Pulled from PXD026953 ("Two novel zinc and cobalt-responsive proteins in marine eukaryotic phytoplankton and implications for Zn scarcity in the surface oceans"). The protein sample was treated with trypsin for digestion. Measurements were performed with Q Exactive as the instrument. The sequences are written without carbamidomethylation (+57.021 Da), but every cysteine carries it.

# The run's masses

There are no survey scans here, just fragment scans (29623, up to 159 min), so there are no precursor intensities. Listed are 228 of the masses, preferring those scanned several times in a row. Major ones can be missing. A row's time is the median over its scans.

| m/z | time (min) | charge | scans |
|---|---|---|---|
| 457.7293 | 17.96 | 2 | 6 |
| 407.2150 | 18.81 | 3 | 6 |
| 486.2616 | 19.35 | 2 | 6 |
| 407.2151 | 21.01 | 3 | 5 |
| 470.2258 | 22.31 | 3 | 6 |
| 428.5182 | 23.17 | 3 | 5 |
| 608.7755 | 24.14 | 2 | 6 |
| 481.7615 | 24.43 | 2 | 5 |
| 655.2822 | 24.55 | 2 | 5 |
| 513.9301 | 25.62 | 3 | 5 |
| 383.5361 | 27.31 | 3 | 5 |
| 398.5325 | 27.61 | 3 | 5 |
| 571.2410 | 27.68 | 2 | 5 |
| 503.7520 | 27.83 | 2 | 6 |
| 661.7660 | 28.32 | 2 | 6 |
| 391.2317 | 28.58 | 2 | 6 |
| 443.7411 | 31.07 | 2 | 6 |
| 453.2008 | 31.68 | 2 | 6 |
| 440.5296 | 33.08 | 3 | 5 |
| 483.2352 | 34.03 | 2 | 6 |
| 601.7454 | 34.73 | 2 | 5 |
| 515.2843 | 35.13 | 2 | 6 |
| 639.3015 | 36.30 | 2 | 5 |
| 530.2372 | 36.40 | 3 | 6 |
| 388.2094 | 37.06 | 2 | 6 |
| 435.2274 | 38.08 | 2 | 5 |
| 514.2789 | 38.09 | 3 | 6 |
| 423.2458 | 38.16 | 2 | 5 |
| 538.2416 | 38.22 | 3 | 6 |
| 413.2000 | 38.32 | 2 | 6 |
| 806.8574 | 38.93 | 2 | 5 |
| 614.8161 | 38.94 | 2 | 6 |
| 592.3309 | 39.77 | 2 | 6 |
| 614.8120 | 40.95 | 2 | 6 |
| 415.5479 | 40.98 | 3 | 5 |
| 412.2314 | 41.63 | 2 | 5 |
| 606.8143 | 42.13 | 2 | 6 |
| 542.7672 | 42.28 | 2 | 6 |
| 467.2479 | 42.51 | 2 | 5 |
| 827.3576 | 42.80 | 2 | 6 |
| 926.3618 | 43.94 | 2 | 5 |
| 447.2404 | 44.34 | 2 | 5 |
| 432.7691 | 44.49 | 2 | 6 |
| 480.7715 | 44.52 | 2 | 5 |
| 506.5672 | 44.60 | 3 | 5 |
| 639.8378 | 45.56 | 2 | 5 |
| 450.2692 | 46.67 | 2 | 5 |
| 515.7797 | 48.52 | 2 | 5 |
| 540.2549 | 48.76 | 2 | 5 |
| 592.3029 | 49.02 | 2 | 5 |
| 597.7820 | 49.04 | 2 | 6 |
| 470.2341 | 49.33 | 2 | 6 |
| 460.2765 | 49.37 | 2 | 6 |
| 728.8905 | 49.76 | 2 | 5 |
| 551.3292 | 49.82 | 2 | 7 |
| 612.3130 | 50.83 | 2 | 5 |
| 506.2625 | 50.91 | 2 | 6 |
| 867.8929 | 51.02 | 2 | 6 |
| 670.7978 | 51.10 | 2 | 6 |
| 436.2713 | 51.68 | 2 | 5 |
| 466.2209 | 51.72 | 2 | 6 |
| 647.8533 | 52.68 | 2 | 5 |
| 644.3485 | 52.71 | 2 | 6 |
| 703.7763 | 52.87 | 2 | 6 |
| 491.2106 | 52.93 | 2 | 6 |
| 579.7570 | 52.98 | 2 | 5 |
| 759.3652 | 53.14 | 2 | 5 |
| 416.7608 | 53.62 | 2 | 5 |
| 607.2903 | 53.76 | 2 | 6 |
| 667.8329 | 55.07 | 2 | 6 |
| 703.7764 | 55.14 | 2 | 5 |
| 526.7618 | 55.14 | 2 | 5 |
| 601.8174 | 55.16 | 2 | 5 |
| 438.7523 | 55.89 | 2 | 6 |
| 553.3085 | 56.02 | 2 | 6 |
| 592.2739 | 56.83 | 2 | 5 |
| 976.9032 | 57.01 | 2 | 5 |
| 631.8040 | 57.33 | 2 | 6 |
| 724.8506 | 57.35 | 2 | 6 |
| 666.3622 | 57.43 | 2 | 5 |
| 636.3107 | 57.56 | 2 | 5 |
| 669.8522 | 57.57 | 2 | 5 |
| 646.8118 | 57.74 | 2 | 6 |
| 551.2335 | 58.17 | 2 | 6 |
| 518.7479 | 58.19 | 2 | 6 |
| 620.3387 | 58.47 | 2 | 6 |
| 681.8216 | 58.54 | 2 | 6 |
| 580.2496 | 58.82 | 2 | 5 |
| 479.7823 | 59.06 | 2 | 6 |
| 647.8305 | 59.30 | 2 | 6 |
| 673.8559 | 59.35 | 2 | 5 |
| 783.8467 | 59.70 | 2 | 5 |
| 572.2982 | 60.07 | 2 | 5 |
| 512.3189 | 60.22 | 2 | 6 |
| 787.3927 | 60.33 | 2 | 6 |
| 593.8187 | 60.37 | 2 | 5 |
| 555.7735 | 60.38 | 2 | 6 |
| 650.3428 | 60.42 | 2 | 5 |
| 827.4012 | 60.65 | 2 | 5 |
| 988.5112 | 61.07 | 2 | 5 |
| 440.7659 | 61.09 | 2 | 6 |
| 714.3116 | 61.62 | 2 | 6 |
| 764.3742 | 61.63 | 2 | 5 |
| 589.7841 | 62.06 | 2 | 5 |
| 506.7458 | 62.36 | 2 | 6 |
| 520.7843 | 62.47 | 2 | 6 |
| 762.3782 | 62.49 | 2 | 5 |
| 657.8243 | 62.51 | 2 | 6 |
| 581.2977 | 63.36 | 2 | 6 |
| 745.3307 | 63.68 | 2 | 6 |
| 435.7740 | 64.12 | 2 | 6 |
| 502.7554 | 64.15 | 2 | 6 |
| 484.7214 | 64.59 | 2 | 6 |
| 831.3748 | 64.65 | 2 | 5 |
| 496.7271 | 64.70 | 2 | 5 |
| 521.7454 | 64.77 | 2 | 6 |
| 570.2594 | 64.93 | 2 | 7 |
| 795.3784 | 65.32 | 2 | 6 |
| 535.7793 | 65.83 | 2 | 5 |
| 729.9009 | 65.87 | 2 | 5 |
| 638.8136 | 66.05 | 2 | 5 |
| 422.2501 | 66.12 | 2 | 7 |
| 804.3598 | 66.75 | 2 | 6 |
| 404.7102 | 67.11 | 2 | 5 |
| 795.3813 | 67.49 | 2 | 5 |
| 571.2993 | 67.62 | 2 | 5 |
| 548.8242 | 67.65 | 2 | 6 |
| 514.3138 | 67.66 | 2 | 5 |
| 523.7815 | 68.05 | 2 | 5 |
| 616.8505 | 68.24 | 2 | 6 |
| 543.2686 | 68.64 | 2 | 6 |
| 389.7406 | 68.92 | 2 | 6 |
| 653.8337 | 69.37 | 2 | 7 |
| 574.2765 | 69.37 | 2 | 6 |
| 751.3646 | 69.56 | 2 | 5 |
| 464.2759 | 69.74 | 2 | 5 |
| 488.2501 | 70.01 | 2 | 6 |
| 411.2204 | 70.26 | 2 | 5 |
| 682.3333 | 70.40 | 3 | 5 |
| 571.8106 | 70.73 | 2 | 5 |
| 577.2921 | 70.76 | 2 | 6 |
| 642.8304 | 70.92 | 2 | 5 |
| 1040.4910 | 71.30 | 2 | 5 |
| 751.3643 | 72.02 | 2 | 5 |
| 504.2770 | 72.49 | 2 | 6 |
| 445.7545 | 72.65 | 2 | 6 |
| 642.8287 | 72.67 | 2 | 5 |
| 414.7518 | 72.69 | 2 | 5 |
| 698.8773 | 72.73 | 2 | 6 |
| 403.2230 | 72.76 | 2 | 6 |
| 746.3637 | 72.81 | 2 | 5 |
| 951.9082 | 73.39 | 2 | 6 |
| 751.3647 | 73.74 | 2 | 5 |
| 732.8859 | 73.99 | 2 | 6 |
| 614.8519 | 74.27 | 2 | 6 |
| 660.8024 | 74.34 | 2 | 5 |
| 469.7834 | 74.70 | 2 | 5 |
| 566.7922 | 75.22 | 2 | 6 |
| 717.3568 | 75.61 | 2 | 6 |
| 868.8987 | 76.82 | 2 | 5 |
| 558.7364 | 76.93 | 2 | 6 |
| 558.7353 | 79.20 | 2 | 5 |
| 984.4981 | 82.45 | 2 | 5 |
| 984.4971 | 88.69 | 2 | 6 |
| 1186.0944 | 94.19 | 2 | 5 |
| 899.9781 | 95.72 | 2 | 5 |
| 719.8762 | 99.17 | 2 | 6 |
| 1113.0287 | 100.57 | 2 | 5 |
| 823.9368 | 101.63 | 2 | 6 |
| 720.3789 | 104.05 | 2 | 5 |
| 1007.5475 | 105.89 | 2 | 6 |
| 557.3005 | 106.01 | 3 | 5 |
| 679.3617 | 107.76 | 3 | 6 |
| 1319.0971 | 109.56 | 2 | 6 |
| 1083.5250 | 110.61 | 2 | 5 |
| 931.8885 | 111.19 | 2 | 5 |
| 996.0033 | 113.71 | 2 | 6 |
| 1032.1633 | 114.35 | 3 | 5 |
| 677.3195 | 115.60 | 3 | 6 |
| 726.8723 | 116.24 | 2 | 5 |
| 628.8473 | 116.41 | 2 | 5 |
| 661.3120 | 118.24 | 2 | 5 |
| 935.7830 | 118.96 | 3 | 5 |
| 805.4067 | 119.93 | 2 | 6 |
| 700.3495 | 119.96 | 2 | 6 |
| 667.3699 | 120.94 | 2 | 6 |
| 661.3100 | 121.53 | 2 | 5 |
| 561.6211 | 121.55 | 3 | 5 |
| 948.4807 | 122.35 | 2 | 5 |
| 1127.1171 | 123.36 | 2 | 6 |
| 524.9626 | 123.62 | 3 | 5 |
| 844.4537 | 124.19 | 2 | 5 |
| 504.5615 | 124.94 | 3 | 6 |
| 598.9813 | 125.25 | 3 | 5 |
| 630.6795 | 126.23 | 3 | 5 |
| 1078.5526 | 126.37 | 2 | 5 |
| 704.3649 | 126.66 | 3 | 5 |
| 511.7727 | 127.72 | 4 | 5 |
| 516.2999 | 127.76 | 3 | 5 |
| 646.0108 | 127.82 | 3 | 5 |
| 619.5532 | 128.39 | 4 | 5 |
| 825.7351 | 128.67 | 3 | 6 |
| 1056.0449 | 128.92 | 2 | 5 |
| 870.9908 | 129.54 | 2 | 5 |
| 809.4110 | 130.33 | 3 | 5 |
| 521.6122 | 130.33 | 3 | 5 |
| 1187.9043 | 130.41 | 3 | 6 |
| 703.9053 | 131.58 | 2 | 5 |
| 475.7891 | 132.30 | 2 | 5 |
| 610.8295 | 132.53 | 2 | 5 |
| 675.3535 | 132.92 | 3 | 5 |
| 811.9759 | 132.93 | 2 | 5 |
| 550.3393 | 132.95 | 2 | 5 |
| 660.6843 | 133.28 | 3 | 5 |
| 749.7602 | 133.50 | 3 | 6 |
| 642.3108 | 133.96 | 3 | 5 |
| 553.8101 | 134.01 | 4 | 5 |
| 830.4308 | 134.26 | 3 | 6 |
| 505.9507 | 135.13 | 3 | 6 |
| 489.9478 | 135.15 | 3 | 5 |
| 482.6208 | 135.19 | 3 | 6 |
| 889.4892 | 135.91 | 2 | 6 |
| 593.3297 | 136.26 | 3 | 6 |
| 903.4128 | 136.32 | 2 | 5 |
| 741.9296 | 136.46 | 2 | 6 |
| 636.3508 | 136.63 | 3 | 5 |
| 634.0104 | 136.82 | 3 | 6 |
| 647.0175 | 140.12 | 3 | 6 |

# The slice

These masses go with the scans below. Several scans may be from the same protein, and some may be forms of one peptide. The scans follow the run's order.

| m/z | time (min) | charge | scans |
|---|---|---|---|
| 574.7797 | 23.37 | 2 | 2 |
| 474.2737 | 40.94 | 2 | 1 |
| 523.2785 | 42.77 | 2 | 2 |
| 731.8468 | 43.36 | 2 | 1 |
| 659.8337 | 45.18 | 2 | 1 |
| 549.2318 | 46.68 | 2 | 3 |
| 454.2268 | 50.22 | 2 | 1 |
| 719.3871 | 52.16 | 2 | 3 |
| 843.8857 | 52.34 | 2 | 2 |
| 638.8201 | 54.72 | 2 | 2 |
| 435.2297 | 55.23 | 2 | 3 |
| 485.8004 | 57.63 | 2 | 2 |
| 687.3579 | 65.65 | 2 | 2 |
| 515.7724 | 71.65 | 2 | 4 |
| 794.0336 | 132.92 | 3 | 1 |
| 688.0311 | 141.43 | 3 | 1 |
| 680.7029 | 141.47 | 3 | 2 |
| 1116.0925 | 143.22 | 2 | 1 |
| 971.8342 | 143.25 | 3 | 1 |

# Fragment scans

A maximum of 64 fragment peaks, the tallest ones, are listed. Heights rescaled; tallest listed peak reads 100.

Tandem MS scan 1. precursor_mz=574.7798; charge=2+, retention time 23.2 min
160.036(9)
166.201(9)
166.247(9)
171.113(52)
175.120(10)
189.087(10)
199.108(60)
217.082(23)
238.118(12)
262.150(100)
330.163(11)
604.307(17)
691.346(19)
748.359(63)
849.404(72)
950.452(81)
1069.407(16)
First choice: TPTTGSINDSR
ID confidence: near certain, 99%
Source protein: Uncharacterized protein (THAPSDRAFT_24491, B8CAC6, Thalassiosira pseudonana)
Interpreted peaks:
160.036(9) (n/a)
166.201(9) (n/a)
166.247(9) (n/a)
171.113(52) (a2)
175.120(10) (y1)
189.087(10) (n/a)
199.108(60) (b2)
217.082(23) (n/a)
238.118(12) (n/a)
262.150(100) (y2)
330.163(11) (n/a)
604.307(17) (y5)
691.346(19) (y6)
748.359(63) (y7)
849.404(72) (y8)
950.452(81) (y9)
1069.407(16) (n/a)

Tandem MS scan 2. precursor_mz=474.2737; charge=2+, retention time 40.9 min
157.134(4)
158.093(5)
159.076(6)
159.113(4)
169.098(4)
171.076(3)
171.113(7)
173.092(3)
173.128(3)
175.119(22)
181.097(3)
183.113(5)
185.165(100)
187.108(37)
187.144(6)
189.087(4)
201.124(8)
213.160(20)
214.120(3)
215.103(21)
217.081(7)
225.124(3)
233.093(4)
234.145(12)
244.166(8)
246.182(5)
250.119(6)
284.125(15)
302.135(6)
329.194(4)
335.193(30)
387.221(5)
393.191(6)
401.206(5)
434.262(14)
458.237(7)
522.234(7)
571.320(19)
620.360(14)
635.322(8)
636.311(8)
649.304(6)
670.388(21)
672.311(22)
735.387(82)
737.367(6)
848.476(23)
First choice: VLDSVVTSK
ID confidence: near certain, 99%
Source protein: AMP-dependent synthetase/ligase domain-containing protein (THAPSDRAFT_262242, B8BZX2, Thalassiosira pseudonana)
Interpreted peaks:
157.134(4) (n/a)
158.093(5) (n/a)
159.076(6) (n/a)
159.113(4) (internal-SV-CO)
169.098(4) (internal-SV-H2O)
171.076(3) (internal-TS-H2O)
171.113(7) (n/a)
173.092(3) (n/a)
173.128(3) (internal-VT-CO)
175.119(22) (n/a)
181.097(3) (n/a)
183.113(5) (internal-VT-H2O)
185.165(100) (a2)
187.108(37) (internal-SV)
187.144(6) (n/a)
189.087(4) (internal-TS)
201.124(8) (internal-VT)
213.160(20) (b2)
214.120(3) (n/a)
215.103(21) (n/a)
217.081(7) (n/a)
225.124(3) (n/a)
233.093(4) (n/a)
234.145(12) (y2)
244.166(8) (n/a)
246.182(5) (n/a)
250.119(6) (n/a)
284.125(15) (internal-DSV-H2O)
302.135(6) (internal-DSV)
329.194(4) (n/a)
335.193(30) (y3)
387.221(5) (n/a)
393.191(6) (n/a)
401.206(5) (internal-DSVV)
434.262(14) (y4)
458.237(7) (n/a)
522.234(7) (n/a)
571.320(19) (n/a)
620.360(14) (y6)
635.322(8) (n/a)
636.311(8) (n/a)
649.304(6) (n/a)
670.388(21) (n/a)
672.311(22) (n/a)
735.387(82) (y7)
737.367(6) (n/a)
848.476(23) (y8)

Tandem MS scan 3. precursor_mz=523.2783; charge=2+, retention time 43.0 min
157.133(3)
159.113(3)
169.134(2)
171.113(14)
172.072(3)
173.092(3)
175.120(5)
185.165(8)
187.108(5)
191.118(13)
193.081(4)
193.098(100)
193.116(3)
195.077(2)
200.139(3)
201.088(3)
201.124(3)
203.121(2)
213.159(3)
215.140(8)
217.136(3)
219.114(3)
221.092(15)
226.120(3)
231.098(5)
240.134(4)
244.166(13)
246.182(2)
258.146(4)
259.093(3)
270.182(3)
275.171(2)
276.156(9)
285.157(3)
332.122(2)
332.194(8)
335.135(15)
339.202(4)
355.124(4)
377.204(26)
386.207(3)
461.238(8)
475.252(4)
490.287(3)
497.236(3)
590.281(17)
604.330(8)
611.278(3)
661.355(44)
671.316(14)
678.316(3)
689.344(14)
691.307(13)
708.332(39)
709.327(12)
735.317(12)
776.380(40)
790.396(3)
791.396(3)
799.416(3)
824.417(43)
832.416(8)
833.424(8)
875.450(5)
First choice: GLVSVEEGGAK
ID confidence: near certain, 99%
Source protein: arginine--tRNA ligase (THAPSDRAFT_42213, B8CBA7, Thalassiosira pseudonana)
Interpreted peaks:
157.133(3) (n/a)
159.113(3) (n/a)
169.134(2) (n/a)
171.113(14) (b2)
172.072(3) (n/a)
173.092(3) (n/a)
175.120(5) (n/a)
185.165(8) (n/a)
187.108(5) (n/a)
191.118(13) (n/a)
193.081(4) (n/a)
193.098(100) (n/a)
193.116(3) (n/a)
195.077(2) (n/a)
200.139(3) (y2-H2O)
201.088(3) (n/a)
201.124(3) (y2-NH3)
203.121(2) (n/a)
213.159(3) (n/a)
215.140(8) (n/a)
217.136(3) (n/a)
219.114(3) (n/a)
221.092(15) (n/a)
226.120(3) (n/a)
231.098(5) (n/a)
240.134(4) (n/a)
244.166(13) (n/a)
246.182(2) (n/a)
258.146(4) (y3-NH3)
259.093(3) (n/a)
270.182(3) (b3)
275.171(2) (y3)
276.156(9) (n/a)
285.157(3) (n/a)
332.122(2) (n/a)
332.194(8) (y4)
335.135(15) (n/a)
339.202(4) (b4-H2O)
355.124(4) (n/a)
377.204(26) (n/a)
386.207(3) (n/a)
461.238(8) (y5)
475.252(4) (n/a)
490.287(3) (n/a)
497.236(3) (n/a)
590.281(17) (y6)
604.330(8) (n/a)
611.278(3) (n/a)
661.355(44) (n/a)
671.316(14) (n/a)
678.316(3) (n/a)
689.344(14) (y7)
691.307(13) (n/a)
708.332(39) (n/a)
709.327(12) (n/a)
735.317(12) (n/a)
776.380(40) (y8)
790.396(3) (n/a)
791.396(3) (n/a)
799.416(3) (n/a)
824.417(43) (n/a)
832.416(8) (n/a)
833.424(8) (n/a)
875.450(5) (y9)

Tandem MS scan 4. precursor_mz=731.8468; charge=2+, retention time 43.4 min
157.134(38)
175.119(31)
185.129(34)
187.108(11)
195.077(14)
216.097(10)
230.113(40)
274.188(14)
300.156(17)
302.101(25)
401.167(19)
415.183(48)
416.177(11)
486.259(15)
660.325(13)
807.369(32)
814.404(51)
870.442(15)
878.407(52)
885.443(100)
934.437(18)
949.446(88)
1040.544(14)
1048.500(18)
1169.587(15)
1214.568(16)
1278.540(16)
First choice: LADDVASMQEEVR
ID confidence: near certain, 99%
Source protein: PBP domain-containing protein (THAPSDRAFT_262506, B8C2R7, Thalassiosira pseudonana)
Interpreted peaks:
157.134(38) (a2)
175.119(31) (y1)
185.129(34) (b2)
187.108(11) (n/a)
195.077(14) (n/a)
216.097(10) (n/a)
230.113(40) (n/a)
274.188(14) (y2)
300.156(17) (b3)
302.101(25) (internal-ADD)
401.167(19) (internal-ADDV)
415.183(48) (b4)
416.177(11) (n/a)
486.259(15) (n/a)
660.325(13) (y5)
807.369(32) (n/a)
814.404(51) (n/a)
870.442(15) (n/a)
878.407(52) (y7)
885.443(100) (n/a)
934.437(18) (n/a)
949.446(88) (y8)
1040.544(14) (n/a)
1048.500(18) (y9)
1169.587(15) (n/a)
1214.568(16) (n/a)
1278.540(16) (n/a)

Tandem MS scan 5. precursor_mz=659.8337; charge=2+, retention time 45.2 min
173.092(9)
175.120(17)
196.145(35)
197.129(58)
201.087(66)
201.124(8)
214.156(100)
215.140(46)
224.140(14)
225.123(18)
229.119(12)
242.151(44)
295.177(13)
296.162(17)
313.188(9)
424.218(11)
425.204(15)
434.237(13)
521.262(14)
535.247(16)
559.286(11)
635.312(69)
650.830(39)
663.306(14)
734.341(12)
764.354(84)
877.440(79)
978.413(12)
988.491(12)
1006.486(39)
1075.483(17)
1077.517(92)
First choice: QLAELENSTSAR
ID confidence: near certain, 99%
Source protein: Uncharacterized protein (THAPSDRAFT_1512, B8BR59, Thalassiosira pseudonana)
Interpreted peaks:
173.092(9) (internal-AE-CO)
175.120(17) (y1)
196.145(35) (n/a)
197.129(58) (n/a)
201.087(66) (internal-AE)
201.124(8) (n/a)
214.156(100) (a2)
215.140(46) (n/a)
224.140(14) (b2-H2O)
225.123(18) (b2-NH3)
229.119(12) (n/a)
242.151(44) (b2)
295.177(13) (b3-H2O)
296.162(17) (b3-NH3)
313.188(9) (b3)
424.218(11) (b4-H2O)
425.204(15) (b4-NH3)
434.237(13) (y4)
521.262(14) (n/a)
535.247(16) (n/a)
559.286(11) (n/a)
635.312(69) (y6)
650.830(39) (prec-H2O++)
663.306(14) (n/a)
734.341(12) (n/a)
764.354(84) (y7)
877.440(79) (y8)
978.413(12) (n/a)
988.491(12) (n/a)
1006.486(39) (y9)
1075.483(17) (n/a)
1077.517(92) (y10)
Another precursor seems to contribute: LDLDEAQGDSTR (2+), giving b2 229.119, y5 535.247, y6 663.306, y7 734.341, y9 978.413

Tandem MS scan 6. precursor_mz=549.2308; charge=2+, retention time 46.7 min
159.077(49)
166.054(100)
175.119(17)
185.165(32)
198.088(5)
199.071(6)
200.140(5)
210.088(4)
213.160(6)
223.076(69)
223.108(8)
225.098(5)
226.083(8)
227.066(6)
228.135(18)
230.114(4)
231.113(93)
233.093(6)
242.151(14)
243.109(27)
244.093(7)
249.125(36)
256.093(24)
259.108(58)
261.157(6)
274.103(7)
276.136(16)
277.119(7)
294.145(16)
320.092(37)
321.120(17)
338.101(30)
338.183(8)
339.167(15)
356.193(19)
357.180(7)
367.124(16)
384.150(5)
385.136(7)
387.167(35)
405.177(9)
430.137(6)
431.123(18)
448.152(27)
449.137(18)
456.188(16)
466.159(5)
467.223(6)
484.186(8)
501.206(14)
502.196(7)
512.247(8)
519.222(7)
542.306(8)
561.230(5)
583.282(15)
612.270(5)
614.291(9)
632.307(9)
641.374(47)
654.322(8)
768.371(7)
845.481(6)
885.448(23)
First choice: EFQNLQDGM[+15.9949]
ID confidence: near certain, 99%
Source protein: H(+)-transporting two-sector ATPase (VAT2, B8CBV3, Thalassiosira pseudonana)
Interpreted peaks:
159.077(49) (y2-CH4SO)
166.054(100) (y1)
175.119(17) (n/a)
185.165(32) (n/a)
198.088(5) (n/a)
199.071(6) (n/a)
200.140(5) (internal-NL-CO)
210.088(4) (n/a)
213.160(6) (n/a)
223.076(69) (y2)
223.108(8) (n/a)
225.098(5) (n/a)
226.083(8) (n/a)
227.066(6) (n/a)
228.135(18) (internal-NL)
230.114(4) (n/a)
231.113(93) (n/a)
233.093(6) (n/a)
242.151(14) (internal-LQ)
243.109(27) (internal-QN)
244.093(7) (internal-QD)
249.125(36) (a2)
256.093(24) (n/a)
259.108(58) (b2-H2O)
261.157(6) (n/a)
274.103(7) (y3-CH4SO)
276.136(16) (internal-FQ)
277.119(7) (b2)
294.145(16) (n/a)
320.092(37) (y3-H2O)
321.120(17) (n/a)
338.101(30) (y3)
338.183(8) (n/a)
339.167(15) (n/a)
356.193(19) (internal-QNL)
357.180(7) (internal-LQD)
367.124(16) (n/a)
384.150(5) (n/a)
385.136(7) (n/a)
387.167(35) (b3-H2O)
405.177(9) (b3)
430.137(6) (n/a)
431.123(18) (n/a)
448.152(27) (y4-H2O)
449.137(18) (y4-NH3)
456.188(16) (n/a)
466.159(5) (y4)
467.223(6) (n/a)
484.186(8) (n/a)
501.206(14) (b4-H2O)
502.196(7) (b4-NH3)
512.247(8) (n/a)
519.222(7) (b4)
542.306(8) (n/a)
561.230(5) (y5-H2O)
583.282(15) (n/a)
612.270(5) (n/a)
614.291(9) (b5-H2O)
632.307(9) (b5)
641.374(47) (n/a)
654.322(8) (n/a)
768.371(7) (n/a)
845.481(6) (n/a)
885.448(23) (n/a)

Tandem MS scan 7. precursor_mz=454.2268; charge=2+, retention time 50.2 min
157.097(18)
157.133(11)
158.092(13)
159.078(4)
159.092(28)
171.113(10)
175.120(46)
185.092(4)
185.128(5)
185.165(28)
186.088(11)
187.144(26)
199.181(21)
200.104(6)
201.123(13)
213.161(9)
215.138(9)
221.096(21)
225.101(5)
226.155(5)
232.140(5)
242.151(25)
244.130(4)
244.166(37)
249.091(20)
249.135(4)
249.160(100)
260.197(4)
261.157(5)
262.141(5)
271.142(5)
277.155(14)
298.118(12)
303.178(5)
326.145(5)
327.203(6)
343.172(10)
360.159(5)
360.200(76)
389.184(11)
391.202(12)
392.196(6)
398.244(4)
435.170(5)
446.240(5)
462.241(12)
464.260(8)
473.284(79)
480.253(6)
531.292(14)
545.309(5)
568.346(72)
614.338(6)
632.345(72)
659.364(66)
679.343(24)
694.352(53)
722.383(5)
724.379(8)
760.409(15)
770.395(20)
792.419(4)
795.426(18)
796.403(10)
First choice: M[+15.9949]TWLGQR
ID confidence: near certain, 99%
Source protein: Uncharacterized protein (THAPSDRAFT_24491, B8CAC6, Thalassiosira pseudonana)
Interpreted peaks:
157.097(18) (n/a)
157.133(11) (n/a)
158.092(13) (y1-NH3)
159.078(4) (n/a)
159.092(28) (Imm-W)
171.113(10) (n/a)
175.120(46) (y1)
185.092(4) (b2-CH4SO)
185.128(5) (n/a)
185.165(28) (n/a)
186.088(11) (n/a)
187.144(26) (n/a)
199.181(21) (n/a)
200.104(6) (n/a)
201.123(13) (n/a)
213.161(9) (n/a)
215.138(9) (n/a)
221.096(21) (a2)
225.101(5) (n/a)
226.155(5) (n/a)
232.140(5) (n/a)
242.151(25) (n/a)
244.130(4) (n/a)
244.166(37) (n/a)
249.091(20) (b2)
249.135(4) (n/a)
249.160(100) (n/a)
260.197(4) (n/a)
261.157(5) (n/a)
262.141(5) (n/a)
271.142(5) (n/a)
277.155(14) (n/a)
298.118(12) (n/a)
303.178(5) (y2)
326.145(5) (n/a)
327.203(6) (n/a)
343.172(10) (y3-NH3)
360.159(5) (n/a)
360.200(76) (y3)
389.184(11) (n/a)
391.202(12) (n/a)
392.196(6) (n/a)
398.244(4) (n/a)
435.170(5) (b3)
446.240(5) (n/a)
462.241(12) (n/a)
464.260(8) (n/a)
473.284(79) (y4)
480.253(6) (n/a)
531.292(14) (n/a)
545.309(5) (n/a)
568.346(72) (n/a)
614.338(6) (n/a)
632.345(72) (n/a)
659.364(66) (y5)
679.343(24) (n/a)
694.352(53) (n/a)
722.383(5) (n/a)
724.379(8) (n/a)
760.409(15) (y6)
770.395(20) (n/a)
792.419(4) (n/a)
795.426(18) (n/a)
796.403(10) (n/a)

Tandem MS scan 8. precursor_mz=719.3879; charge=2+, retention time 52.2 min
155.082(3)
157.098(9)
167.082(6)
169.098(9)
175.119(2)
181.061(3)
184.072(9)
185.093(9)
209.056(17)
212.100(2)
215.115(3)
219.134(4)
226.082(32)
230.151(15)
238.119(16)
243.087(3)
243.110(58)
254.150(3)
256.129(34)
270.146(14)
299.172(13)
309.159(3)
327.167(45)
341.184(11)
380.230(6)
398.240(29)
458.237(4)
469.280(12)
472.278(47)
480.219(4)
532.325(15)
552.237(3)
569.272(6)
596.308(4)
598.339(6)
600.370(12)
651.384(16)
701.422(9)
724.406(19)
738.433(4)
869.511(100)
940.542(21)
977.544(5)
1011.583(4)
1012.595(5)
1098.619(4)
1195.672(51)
First choice: NQPSAAPATKPGVSL
ID confidence: near certain, 99%
Source protein: Ypt1-like rab-type small G protein (THAPSDRAFT_22792, B8C362, Thalassiosira pseudonana)
Interpreted peaks:
155.082(3) (internal-PG)
157.098(9) (internal-GV)
167.082(6) (internal-PS-H2O)
169.098(9) (internal-AP)
175.119(2) (n/a)
181.061(3) (n/a)
184.072(9) (n/a)
185.093(9) (internal-PS)
209.056(17) (n/a)
212.100(2) (n/a)
215.115(3) (a2)
219.134(4) (y2)
226.082(32) (b2-NH3)
230.151(15) (internal-TK)
238.119(16) (internal-PSA-H2O)
243.087(3) (n/a)
243.110(58) (b2)
254.150(3) (internal-PGV)
256.129(34) (internal-PSA)
270.146(14) (internal-PAT)
299.172(13) (n/a)
309.159(3) (n/a)
327.167(45) (internal-PSAA)
341.184(11) (internal-APAT)
380.230(6) (n/a)
398.240(29) (internal-PATK)
458.237(4) (n/a)
469.280(12) (n/a)
472.278(47) (y5)
480.219(4) (b5-H2O)
532.325(15) (n/a)
552.237(3) (b6-NH3)
569.272(6) (b6)
596.308(4) (n/a)
598.339(6) (y13++)
600.370(12) (y6)
651.384(16) (n/a)
701.422(9) (y7)
724.406(19) (n/a)
738.433(4) (n/a)
869.511(100) (y9)
940.542(21) (y10)
977.544(5) (n/a)
1011.583(4) (y11)
1012.595(5) (n/a)
1098.619(4) (y12)
1195.672(51) (y13)

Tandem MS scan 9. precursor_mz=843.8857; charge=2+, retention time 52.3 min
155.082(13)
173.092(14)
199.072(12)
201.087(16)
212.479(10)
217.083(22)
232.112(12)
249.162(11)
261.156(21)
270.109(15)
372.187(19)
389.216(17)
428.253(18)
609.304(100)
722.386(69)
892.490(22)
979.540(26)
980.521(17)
First choice: EASEGSM[+15.9949]SGILGYQNK
ID confidence: very likely, 90%
Source protein: glyceraldehyde-3-phosphate dehydrogenase (phosphorylating) (THAPSDRAFT_28239, B8C246, Thalassiosira pseudonana)
Interpreted peaks:
155.082(13) (n/a)
173.092(14) (a2)
199.072(12) (internal-SE-H2O)
201.087(16) (b2)
212.479(10) (n/a)
217.083(22) (internal-SE)
232.112(12) (n/a)
249.162(11) (n/a)
261.156(21) (y2)
270.109(15) (b3-H2O)
372.187(19) (y3-NH3)
389.216(17) (y3)
428.253(18) (n/a)
609.304(100) (y5)
722.386(69) (y6)
892.490(22) (y8)
979.540(26) (n/a)
980.521(17) (n/a)

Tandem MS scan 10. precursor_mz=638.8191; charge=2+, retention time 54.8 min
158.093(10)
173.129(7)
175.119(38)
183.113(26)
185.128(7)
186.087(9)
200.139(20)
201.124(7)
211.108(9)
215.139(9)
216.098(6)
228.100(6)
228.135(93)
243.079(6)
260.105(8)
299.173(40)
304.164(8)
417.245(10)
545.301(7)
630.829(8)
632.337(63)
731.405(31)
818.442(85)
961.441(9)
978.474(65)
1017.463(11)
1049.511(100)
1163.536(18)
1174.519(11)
First choice: INACSVSQLER
ID confidence: near certain, 98%
Source protein: Orn/DAP/Arg decarboxylase 2 N-terminal domain-containing protein (THAPSDRAFT_20613, B8BT13, Thalassiosira pseudonana)
Interpreted peaks:
158.093(10) (y1-NH3)
173.129(7) (n/a)
175.119(38) (y1)
183.113(26) (n/a)
185.128(7) (n/a)
186.087(9) (internal-NA)
200.139(20) (a2)
201.124(7) (n/a)
211.108(9) (b2-NH3)
215.139(9) (n/a)
216.098(6) (internal-SQ)
228.100(6) (n/a)
228.135(93) (b2)
243.079(6) (n/a)
260.105(8) (n/a)
299.173(40) (b3)
304.164(8) (y2)
417.245(10) (y3)
545.301(7) (y4)
630.829(8) (n/a)
632.337(63) (y5)
731.405(31) (y6)
818.442(85) (y7)
961.441(9) (y8-NH3)
978.474(65) (y8)
1017.463(11) (n/a)
1049.511(100) (y9)
1163.536(18) (y10)
1174.519(11) (n/a)

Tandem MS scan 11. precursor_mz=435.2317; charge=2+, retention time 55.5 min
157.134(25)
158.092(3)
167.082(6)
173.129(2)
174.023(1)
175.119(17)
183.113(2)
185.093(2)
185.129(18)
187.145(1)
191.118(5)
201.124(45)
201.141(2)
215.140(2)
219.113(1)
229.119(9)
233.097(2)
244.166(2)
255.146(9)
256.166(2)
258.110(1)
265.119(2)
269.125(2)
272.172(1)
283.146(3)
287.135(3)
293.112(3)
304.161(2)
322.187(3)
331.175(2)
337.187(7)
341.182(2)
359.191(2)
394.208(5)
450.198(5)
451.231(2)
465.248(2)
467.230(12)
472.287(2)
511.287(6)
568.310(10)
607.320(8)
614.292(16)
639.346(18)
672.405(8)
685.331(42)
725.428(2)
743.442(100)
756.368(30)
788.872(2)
First choice: LAAFYER
ID confidence: near certain, 99%
Source protein: H(+)-transporting two-sector ATPase (VAT2, B8CBV3, Thalassiosira pseudonana)
Interpreted peaks:
157.134(25) (a2)
158.092(3) (y1-NH3)
167.082(6) (n/a)
173.129(2) (n/a)
174.023(1) (n/a)
175.119(17) (y1)
183.113(2) (n/a)
185.093(2) (n/a)
185.129(18) (b2)
187.145(1) (n/a)
191.118(5) (n/a)
201.124(45) (n/a)
201.141(2) (n/a)
215.140(2) (n/a)
219.113(1) (n/a)
229.119(9) (n/a)
233.097(2) (n/a)
244.166(2) (n/a)
255.146(9) (n/a)
256.166(2) (b3)
258.110(1) (n/a)
265.119(2) (n/a)
269.125(2) (n/a)
272.172(1) (n/a)
283.146(3) (n/a)
287.135(3) (y2-NH3)
293.112(3) (n/a)
304.161(2) (y2)
322.187(3) (n/a)
331.175(2) (n/a)
337.187(7) (n/a)
341.182(2) (n/a)
359.191(2) (n/a)
394.208(5) (n/a)
450.198(5) (y3-NH3)
451.231(2) (n/a)
465.248(2) (n/a)
467.230(12) (y3)
472.287(2) (n/a)
511.287(6) (n/a)
568.310(10) (n/a)
607.320(8) (n/a)
614.292(16) (y4)
639.346(18) (n/a)
672.405(8) (n/a)
685.331(42) (y5)
725.428(2) (n/a)
743.442(100) (n/a)
756.368(30) (y6)
788.872(2) (n/a)

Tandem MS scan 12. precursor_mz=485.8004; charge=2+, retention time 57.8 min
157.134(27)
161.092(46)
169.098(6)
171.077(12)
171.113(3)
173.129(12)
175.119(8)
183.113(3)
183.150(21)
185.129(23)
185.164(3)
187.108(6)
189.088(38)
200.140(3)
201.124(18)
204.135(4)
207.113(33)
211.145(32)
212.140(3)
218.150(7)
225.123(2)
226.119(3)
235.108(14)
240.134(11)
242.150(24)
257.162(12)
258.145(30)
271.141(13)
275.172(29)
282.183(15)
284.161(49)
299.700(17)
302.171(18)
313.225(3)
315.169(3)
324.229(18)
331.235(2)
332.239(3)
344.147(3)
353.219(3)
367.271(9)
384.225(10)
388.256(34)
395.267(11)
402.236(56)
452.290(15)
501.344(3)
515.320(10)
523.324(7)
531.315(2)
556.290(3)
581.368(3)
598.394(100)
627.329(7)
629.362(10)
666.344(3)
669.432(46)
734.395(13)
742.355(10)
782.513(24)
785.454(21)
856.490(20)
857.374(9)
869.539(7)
First choice: TSLAPIIQK
ID confidence: near certain, 99%
Source protein: H(+)-transporting two-sector ATPase (VAT2, B8CBV3, Thalassiosira pseudonana)
Interpreted peaks:
157.134(27) (internal-LA-CO)
161.092(46) (a2)
169.098(6) (internal-AP)
171.077(12) (b2-H2O)
171.113(3) (n/a)
173.129(12) (internal-SL-CO)
175.119(8) (n/a)
183.113(3) (internal-SL-H2O)
183.150(21) (internal-PI-CO)
185.129(23) (internal-LA)
185.164(3) (n/a)
187.108(6) (n/a)
189.088(38) (b2)
200.140(3) (n/a)
201.124(18) (internal-SL)
204.135(4) (n/a)
207.113(33) (n/a)
211.145(32) (internal-PI)
212.140(3) (n/a)
218.150(7) (n/a)
225.123(2) (n/a)
226.119(3) (n/a)
235.108(14) (n/a)
240.134(11) (n/a)
242.150(24) (internal-IQ)
257.162(12) (y2-H2O)
258.145(30) (y2-NH3)
271.141(13) (n/a)
275.172(29) (y2)
282.183(15) (internal-LAP)
284.161(49) (b3-H2O)
299.700(17) (y5++)
302.171(18) (b3)
313.225(3) (n/a)
315.169(3) (n/a)
324.229(18) (internal-PII)
331.235(2) (n/a)
332.239(3) (n/a)
344.147(3) (n/a)
353.219(3) (n/a)
367.271(9) (n/a)
384.225(10) (n/a)
388.256(34) (y3)
395.267(11) (internal-LAPI)
402.236(56) (n/a)
452.290(15) (internal-PIIQ)
501.344(3) (y4)
515.320(10) (n/a)
523.324(7) (n/a)
531.315(2) (n/a)
556.290(3) (n/a)
581.368(3) (y5-NH3)
598.394(100) (y5)
627.329(7) (n/a)
629.362(10) (n/a)
666.344(3) (n/a)
669.432(46) (y6)
734.395(13) (n/a)
742.355(10) (n/a)
782.513(24) (y7)
785.454(21) (n/a)
856.490(20) (n/a)
857.374(9) (n/a)
869.539(7) (y8)

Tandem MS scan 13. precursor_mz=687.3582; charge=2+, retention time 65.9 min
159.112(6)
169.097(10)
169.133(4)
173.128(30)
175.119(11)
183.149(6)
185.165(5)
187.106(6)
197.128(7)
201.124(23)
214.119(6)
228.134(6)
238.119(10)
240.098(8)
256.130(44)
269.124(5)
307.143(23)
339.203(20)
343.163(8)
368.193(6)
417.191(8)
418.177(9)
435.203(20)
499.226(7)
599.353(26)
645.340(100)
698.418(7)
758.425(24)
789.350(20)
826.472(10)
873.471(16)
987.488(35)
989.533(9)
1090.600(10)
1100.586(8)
First choice: unidentified

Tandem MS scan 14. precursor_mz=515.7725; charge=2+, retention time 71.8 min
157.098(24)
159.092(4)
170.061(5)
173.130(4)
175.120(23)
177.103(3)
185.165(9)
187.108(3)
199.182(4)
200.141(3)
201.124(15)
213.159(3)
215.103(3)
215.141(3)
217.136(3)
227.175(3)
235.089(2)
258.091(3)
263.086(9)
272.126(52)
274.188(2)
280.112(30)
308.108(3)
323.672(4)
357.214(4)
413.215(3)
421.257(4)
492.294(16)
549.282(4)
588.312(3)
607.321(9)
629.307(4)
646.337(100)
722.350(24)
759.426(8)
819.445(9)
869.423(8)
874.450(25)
First choice: GVDIPCLTR
ID confidence: near certain, 99%
Source protein: H(+)-transporting two-sector ATPase (VAT2, B8CBV3, Thalassiosira pseudonana)
Interpreted peaks:
157.098(24) (b2)
159.092(4) (n/a)
170.061(5) (n/a)
173.130(4) (n/a)
175.120(23) (y1)
177.103(3) (n/a)
185.165(9) (n/a)
187.108(3) (internal-VD-CO)
199.182(4) (n/a)
200.141(3) (n/a)
201.124(15) (n/a)
213.159(3) (n/a)
215.103(3) (internal-VD)
215.141(3) (internal-LT)
217.136(3) (n/a)
227.175(3) (n/a)
235.089(2) (n/a)
258.091(3) (internal-PC)
263.086(9) (n/a)
272.126(52) (b3)
274.188(2) (n/a)
280.112(30) (n/a)
308.108(3) (n/a)
323.672(4) (y5++)
357.214(4) (n/a)
413.215(3) (n/a)
421.257(4) (n/a)
492.294(16) (n/a)
549.282(4) (y4)
588.312(3) (n/a)
607.321(9) (n/a)
629.307(4) (y5-NH3)
646.337(100) (y5)
722.350(24) (n/a)
759.426(8) (y6)
819.445(9) (n/a)
869.423(8) (n/a)
874.450(25) (y7)

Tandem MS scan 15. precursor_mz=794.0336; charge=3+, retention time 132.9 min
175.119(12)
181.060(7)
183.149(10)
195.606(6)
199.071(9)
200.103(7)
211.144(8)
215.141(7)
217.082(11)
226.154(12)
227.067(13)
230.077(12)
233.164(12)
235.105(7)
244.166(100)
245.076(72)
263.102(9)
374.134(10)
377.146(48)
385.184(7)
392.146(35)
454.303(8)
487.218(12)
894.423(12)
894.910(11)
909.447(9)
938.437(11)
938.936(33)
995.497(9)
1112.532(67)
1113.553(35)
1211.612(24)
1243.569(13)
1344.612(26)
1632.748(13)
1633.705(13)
First choice: EDFLAQNAFTEHDFTCPLPK
ID confidence: very likely, 90%
Source protein: H(+)-transporting two-sector ATPase (VAT2, B8CBV3, Thalassiosira pseudonana)
Interpreted peaks:
175.119(12) (n/a)
181.060(7) (n/a)
183.149(10) (internal-PL-CO)
195.606(6) (n/a)
199.071(9) (n/a)
200.103(7) (internal-AQ)
211.144(8) (internal-PL)
215.141(7) (n/a)
217.082(11) (a2)
226.154(12) (y2-H2O)
227.067(13) (b2-H2O)
230.077(12) (n/a)
233.164(12) (n/a)
235.105(7) (internal-DF-CO)
244.166(100) (y2)
245.076(72) (b2)
263.102(9) (internal-DF)
374.134(10) (b3-H2O)
377.146(48) (n/a)
385.184(7) (internal-AQNA)
392.146(35) (b3)
454.303(8) (y4)
487.218(12) (b4-H2O)
894.423(12) (n/a)
894.910(11) (n/a)
909.447(9) (n/a)
938.437(11) (y16++)
938.936(33) (n/a)
995.497(9) (n/a)
1112.532(67) (n/a)
1113.553(35) (n/a)
1211.612(24) (n/a)
1243.569(13) (y10)
1344.612(26) (y11)
1632.748(13) (n/a)
1633.705(13) (n/a)

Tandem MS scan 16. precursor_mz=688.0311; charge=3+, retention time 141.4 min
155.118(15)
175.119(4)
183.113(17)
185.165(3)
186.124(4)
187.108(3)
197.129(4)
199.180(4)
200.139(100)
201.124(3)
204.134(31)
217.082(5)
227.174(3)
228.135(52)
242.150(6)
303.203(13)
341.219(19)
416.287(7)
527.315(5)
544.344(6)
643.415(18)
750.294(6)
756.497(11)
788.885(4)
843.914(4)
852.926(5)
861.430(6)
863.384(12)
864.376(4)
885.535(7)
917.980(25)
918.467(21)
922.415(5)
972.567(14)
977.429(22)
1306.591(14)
First choice: NILQQEDNLSEIVQLVGK, carrying a sodium ion in place of a proton (+21.982 Da) at an undetermined site
ID confidence: very likely, 90%
Source protein: H(+)-transporting two-sector ATPase (VAT2, B8CBV3, Thalassiosira pseudonana)
Interpreted peaks:
155.118(15) (n/a)
175.119(4) (n/a)
183.113(17) (internal-LS-H2O)
185.165(3) (n/a)
186.124(4) (y2-H2O)
187.108(3) (y2-NH3)
197.129(4) (n/a)
199.180(4) (internal-IL-CO)
200.139(100) (a2)
201.124(3) (internal-LS)
204.134(31) (y2)
217.082(5) (internal-SE)
227.174(3) (internal-IL)
228.135(52) (b2)
242.150(6) (internal-LQ)
303.203(13) (y3)
341.219(19) (b3)
416.287(7) (y4)
527.315(5) (y5-NH3)
544.344(6) (y5)
643.415(18) (y6)
750.294(6) (n/a)
756.497(11) (y7)
788.885(4) (y14-NH3++)
843.914(4) (n/a)
852.926(5) (y15-NH3++)
861.430(6) (y15++)
863.384(12) (b7)
864.376(4) (n/a)
885.535(7) (y8)
917.980(25) (y16++)
918.467(21) (n/a)
922.415(5) (n/a)
972.567(14) (y9)
977.429(22) (b8)
1306.591(14) (b11)

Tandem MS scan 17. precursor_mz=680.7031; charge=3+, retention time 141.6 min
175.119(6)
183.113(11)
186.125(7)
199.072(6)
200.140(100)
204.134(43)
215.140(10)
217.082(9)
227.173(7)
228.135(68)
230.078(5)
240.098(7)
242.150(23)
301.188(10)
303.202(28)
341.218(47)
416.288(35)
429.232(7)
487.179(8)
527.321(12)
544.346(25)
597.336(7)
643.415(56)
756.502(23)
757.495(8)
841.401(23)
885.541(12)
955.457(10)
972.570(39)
Against scan 16, the neutral mass is about 21.98 Da lighter. The peaks in common include scan 16's y2, y3, y4, y5, y6, y7, y8 and y9. Shifted by that mass: scan 16's b7 to 841.401, b8 to 955.457.
First choice: NILQQEDNLSEIVQLVGK
ID confidence: near certain, 99%
Source protein: H(+)-transporting two-sector ATPase (VAT2, B8CBV3, Thalassiosira pseudonana)
Interpreted peaks:
175.119(6) (n/a)
183.113(11) (n/a)
186.125(7) (y2-H2O)
199.072(6) (internal-SE-H2O)
200.140(100) (a2)
204.134(43) (y2)
215.140(10) (n/a)
217.082(9) (internal-SE)
227.173(7) (n/a)
228.135(68) (b2)
230.078(5) (internal-DN)
240.098(7) (n/a)
242.150(23) (internal-LQ)
301.188(10) (n/a)
303.202(28) (y3)
341.218(47) (b3)
416.288(35) (y4)
429.232(7) (internal-SEIV)
487.179(8) (internal-QEDN)
527.321(12) (y5-NH3)
544.346(25) (y5)
597.336(7) (b5)
643.415(56) (y6)
756.502(23) (y7)
757.495(8) (n/a)
841.401(23) (b7)
885.541(12) (y8)
955.457(10) (b8)
972.570(39) (y9)

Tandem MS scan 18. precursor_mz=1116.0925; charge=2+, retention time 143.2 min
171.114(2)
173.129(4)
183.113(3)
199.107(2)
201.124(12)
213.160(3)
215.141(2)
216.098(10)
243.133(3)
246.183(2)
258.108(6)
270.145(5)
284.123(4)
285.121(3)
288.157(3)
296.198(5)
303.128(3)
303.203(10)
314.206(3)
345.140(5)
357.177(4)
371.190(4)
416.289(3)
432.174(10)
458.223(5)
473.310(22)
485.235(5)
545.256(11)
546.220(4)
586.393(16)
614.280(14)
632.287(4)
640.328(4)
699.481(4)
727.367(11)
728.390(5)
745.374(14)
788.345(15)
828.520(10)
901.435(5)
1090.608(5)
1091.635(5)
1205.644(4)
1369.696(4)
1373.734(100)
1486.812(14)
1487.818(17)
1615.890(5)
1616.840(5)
First choice: ISLSSQELPADFDELIGLGVK
ID confidence: near certain, 99%
Source protein: Orn/DAP/Arg decarboxylase 2 N-terminal domain-containing protein (THAPSDRAFT_20613, B8BT13, Thalassiosira pseudonana)
Interpreted peaks:
171.114(2) (internal-IG)
173.129(4) (a2)
183.113(3) (b2-H2O)
199.107(2) (n/a)
201.124(12) (b2)
213.160(3) (n/a)
215.141(2) (internal-EL-CO)
216.098(10) (internal-SQ)
243.133(3) (internal-EL)
246.183(2) (y2)
258.108(6) (internal-QE)
270.145(5) (internal-SLS-H2O)
284.123(4) (internal-PAD)
285.121(3) (n/a)
288.157(3) (internal-SLS)
296.198(5) (b3-H2O)
303.128(3) (n/a)
303.203(10) (y3)
314.206(3) (b3)
345.140(5) (internal-SQE)
357.177(4) (n/a)
371.190(4) (n/a)
416.289(3) (y4)
432.174(10) (internal-SSQE)
458.223(5) (internal-SQEL)
473.310(22) (y5)
485.235(5) (n/a)
545.256(11) (n/a)
546.220(4) (internal-PADFD)
586.393(16) (y6)
614.280(14) (n/a)
632.287(4) (n/a)
640.328(4) (n/a)
699.481(4) (y7)
727.367(11) (b7-H2O)
728.390(5) (n/a)
745.374(14) (b7)
788.345(15) (n/a)
828.520(10) (y8)
901.435(5) (n/a)
1090.608(5) (y10)
1091.635(5) (n/a)
1205.644(4) (y11)
1369.696(4) (n/a)
1373.734(100) (y13)
1486.812(14) (y14)
1487.818(17) (y14 isotope)
1615.890(5) (n/a)
1616.840(5) (n/a)

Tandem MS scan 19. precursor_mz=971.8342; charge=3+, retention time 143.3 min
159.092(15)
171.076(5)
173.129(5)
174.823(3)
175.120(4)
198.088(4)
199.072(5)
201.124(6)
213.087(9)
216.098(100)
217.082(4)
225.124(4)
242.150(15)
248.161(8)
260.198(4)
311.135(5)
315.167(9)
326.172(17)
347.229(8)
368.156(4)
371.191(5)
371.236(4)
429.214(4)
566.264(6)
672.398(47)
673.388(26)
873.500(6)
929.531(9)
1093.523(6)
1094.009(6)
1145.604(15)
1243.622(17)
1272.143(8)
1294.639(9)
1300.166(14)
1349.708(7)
First choice: TNVGGPSSSFGIWHELVTDGTVPDIVTK
ID confidence: very likely, 90%
Source protein: Orn/DAP/Arg decarboxylase 2 N-terminal domain-containing protein (THAPSDRAFT_20613, B8BT13, Thalassiosira pseudonana)
Interpreted peaks:
159.092(15) (Imm-W)
171.076(5) (n/a)
173.129(5) (internal-VT-CO)
174.823(3) (n/a)
175.120(4) (n/a)
198.088(4) (b2-H2O)
199.072(5) (b2-NH3)
201.124(6) (internal-VT)
213.087(9) (internal-PD)
216.098(100) (b2)
217.082(4) (internal-TD)
225.124(4) (n/a)
242.150(15) (n/a)
248.161(8) (y2)
260.198(4) (n/a)
311.135(5) (n/a)
315.167(9) (b3)
326.172(17) (internal-PDI)
347.229(8) (y3)
368.156(4) (n/a)
371.191(5) (n/a)
371.236(4) (n/a)
429.214(4) (b5)
566.264(6) (n/a)
672.398(47) (y6)
673.388(26) (n/a)
873.500(6) (n/a)
929.531(9) (y9)
1093.523(6) (n/a)
1094.009(6) (n/a)
1145.604(15) (y11)
1243.622(17) (n/a)
1272.143(8) (n/a)
1294.639(9) (n/a)
1300.166(14) (y25++)
1349.708(7) (y26++)

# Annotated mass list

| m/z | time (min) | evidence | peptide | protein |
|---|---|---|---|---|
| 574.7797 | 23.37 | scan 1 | TPTTGSINDSR | Uncharacterized protein (B8CAC6) |
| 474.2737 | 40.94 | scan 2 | VLDSVVTSK | AMP-dependent synthetase/ligase domain-containing protein (B8BZX2) |
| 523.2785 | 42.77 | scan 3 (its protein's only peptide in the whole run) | GLVSVEEGGAK | arginine--tRNA ligase (B8CBA7) (rests on one peptide) |
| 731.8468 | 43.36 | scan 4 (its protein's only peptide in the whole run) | LADDVASMQEEVR | PBP domain-containing protein (B8C2R7) (rests on one peptide) |
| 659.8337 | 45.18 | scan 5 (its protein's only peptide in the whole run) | QLAELENSTSAR | Uncharacterized protein (B8BR59) (rests on one peptide) |
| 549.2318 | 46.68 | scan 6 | EFQNLQDGM[+15.9949] | VAT2 |
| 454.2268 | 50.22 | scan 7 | M[+15.9949]TWLGQR | Uncharacterized protein (B8CAC6) |
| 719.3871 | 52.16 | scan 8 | NQPSAAPATKPGVSL | Ypt1-like rab-type small G protein (B8C362) |
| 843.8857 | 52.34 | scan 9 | EASEGSM[+15.9949]SGILGYQNK | glyceraldehyde-3-phosphate dehydrogenase (phosphorylating) (B8C246) |
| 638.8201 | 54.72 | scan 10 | INACSVSQLER | Orn/DAP/Arg decarboxylase 2 N-terminal domain-containing protein (B8BT13) |
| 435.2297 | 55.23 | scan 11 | LAAFYER | VAT2 |
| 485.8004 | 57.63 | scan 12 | TSLAPIIQK | VAT2 |
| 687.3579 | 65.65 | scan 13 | unassigned | - |
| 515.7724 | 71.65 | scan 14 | GVDIPCLTR | VAT2 |
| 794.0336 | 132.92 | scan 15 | EDFLAQNAFTEHDFTCPLPK | VAT2 |
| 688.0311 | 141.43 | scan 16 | NILQQEDNLSEIVQLVGK + a sodium ion in place of a proton (+21.982 Da) (site open) | VAT2 |
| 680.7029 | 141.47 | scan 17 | NILQQEDNLSEIVQLVGK | VAT2 |
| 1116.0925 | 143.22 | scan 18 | ISLSSQELPADFDELIGLGVK | Orn/DAP/Arg decarboxylase 2 N-terminal domain-containing protein (B8BT13) |
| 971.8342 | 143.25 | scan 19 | TNVGGPSSSFGIWHELVTDGTVPDIVTK | Orn/DAP/Arg decarboxylase 2 N-terminal domain-containing protein (B8BT13) |

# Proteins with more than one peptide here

- Scans 1 and 7: 2 peptides of Uncharacterized protein (THAPSDRAFT_24491, B8CAC6, Thalassiosira pseudonana). These scans cover residues 144-161 of its 362 residues.
- Scans 6, 11, 12, 14, 15, 16 and 17: 6 peptides of H(+)-transporting two-sector ATPase (VAT2, B8CBV3, Thalassiosira pseudonana). These scans cover residues 113-121, 386-392, 485-502, 521-540, 575-583 and 613-621 of its 621 residues.
- Scans 10, 18 and 19: 3 peptides of Orn/DAP/Arg decarboxylase 2 N-terminal domain-containing protein (THAPSDRAFT_20613, B8BT13, Thalassiosira pseudonana). These scans cover residues 135-166 and 201-228 of its 484 residues.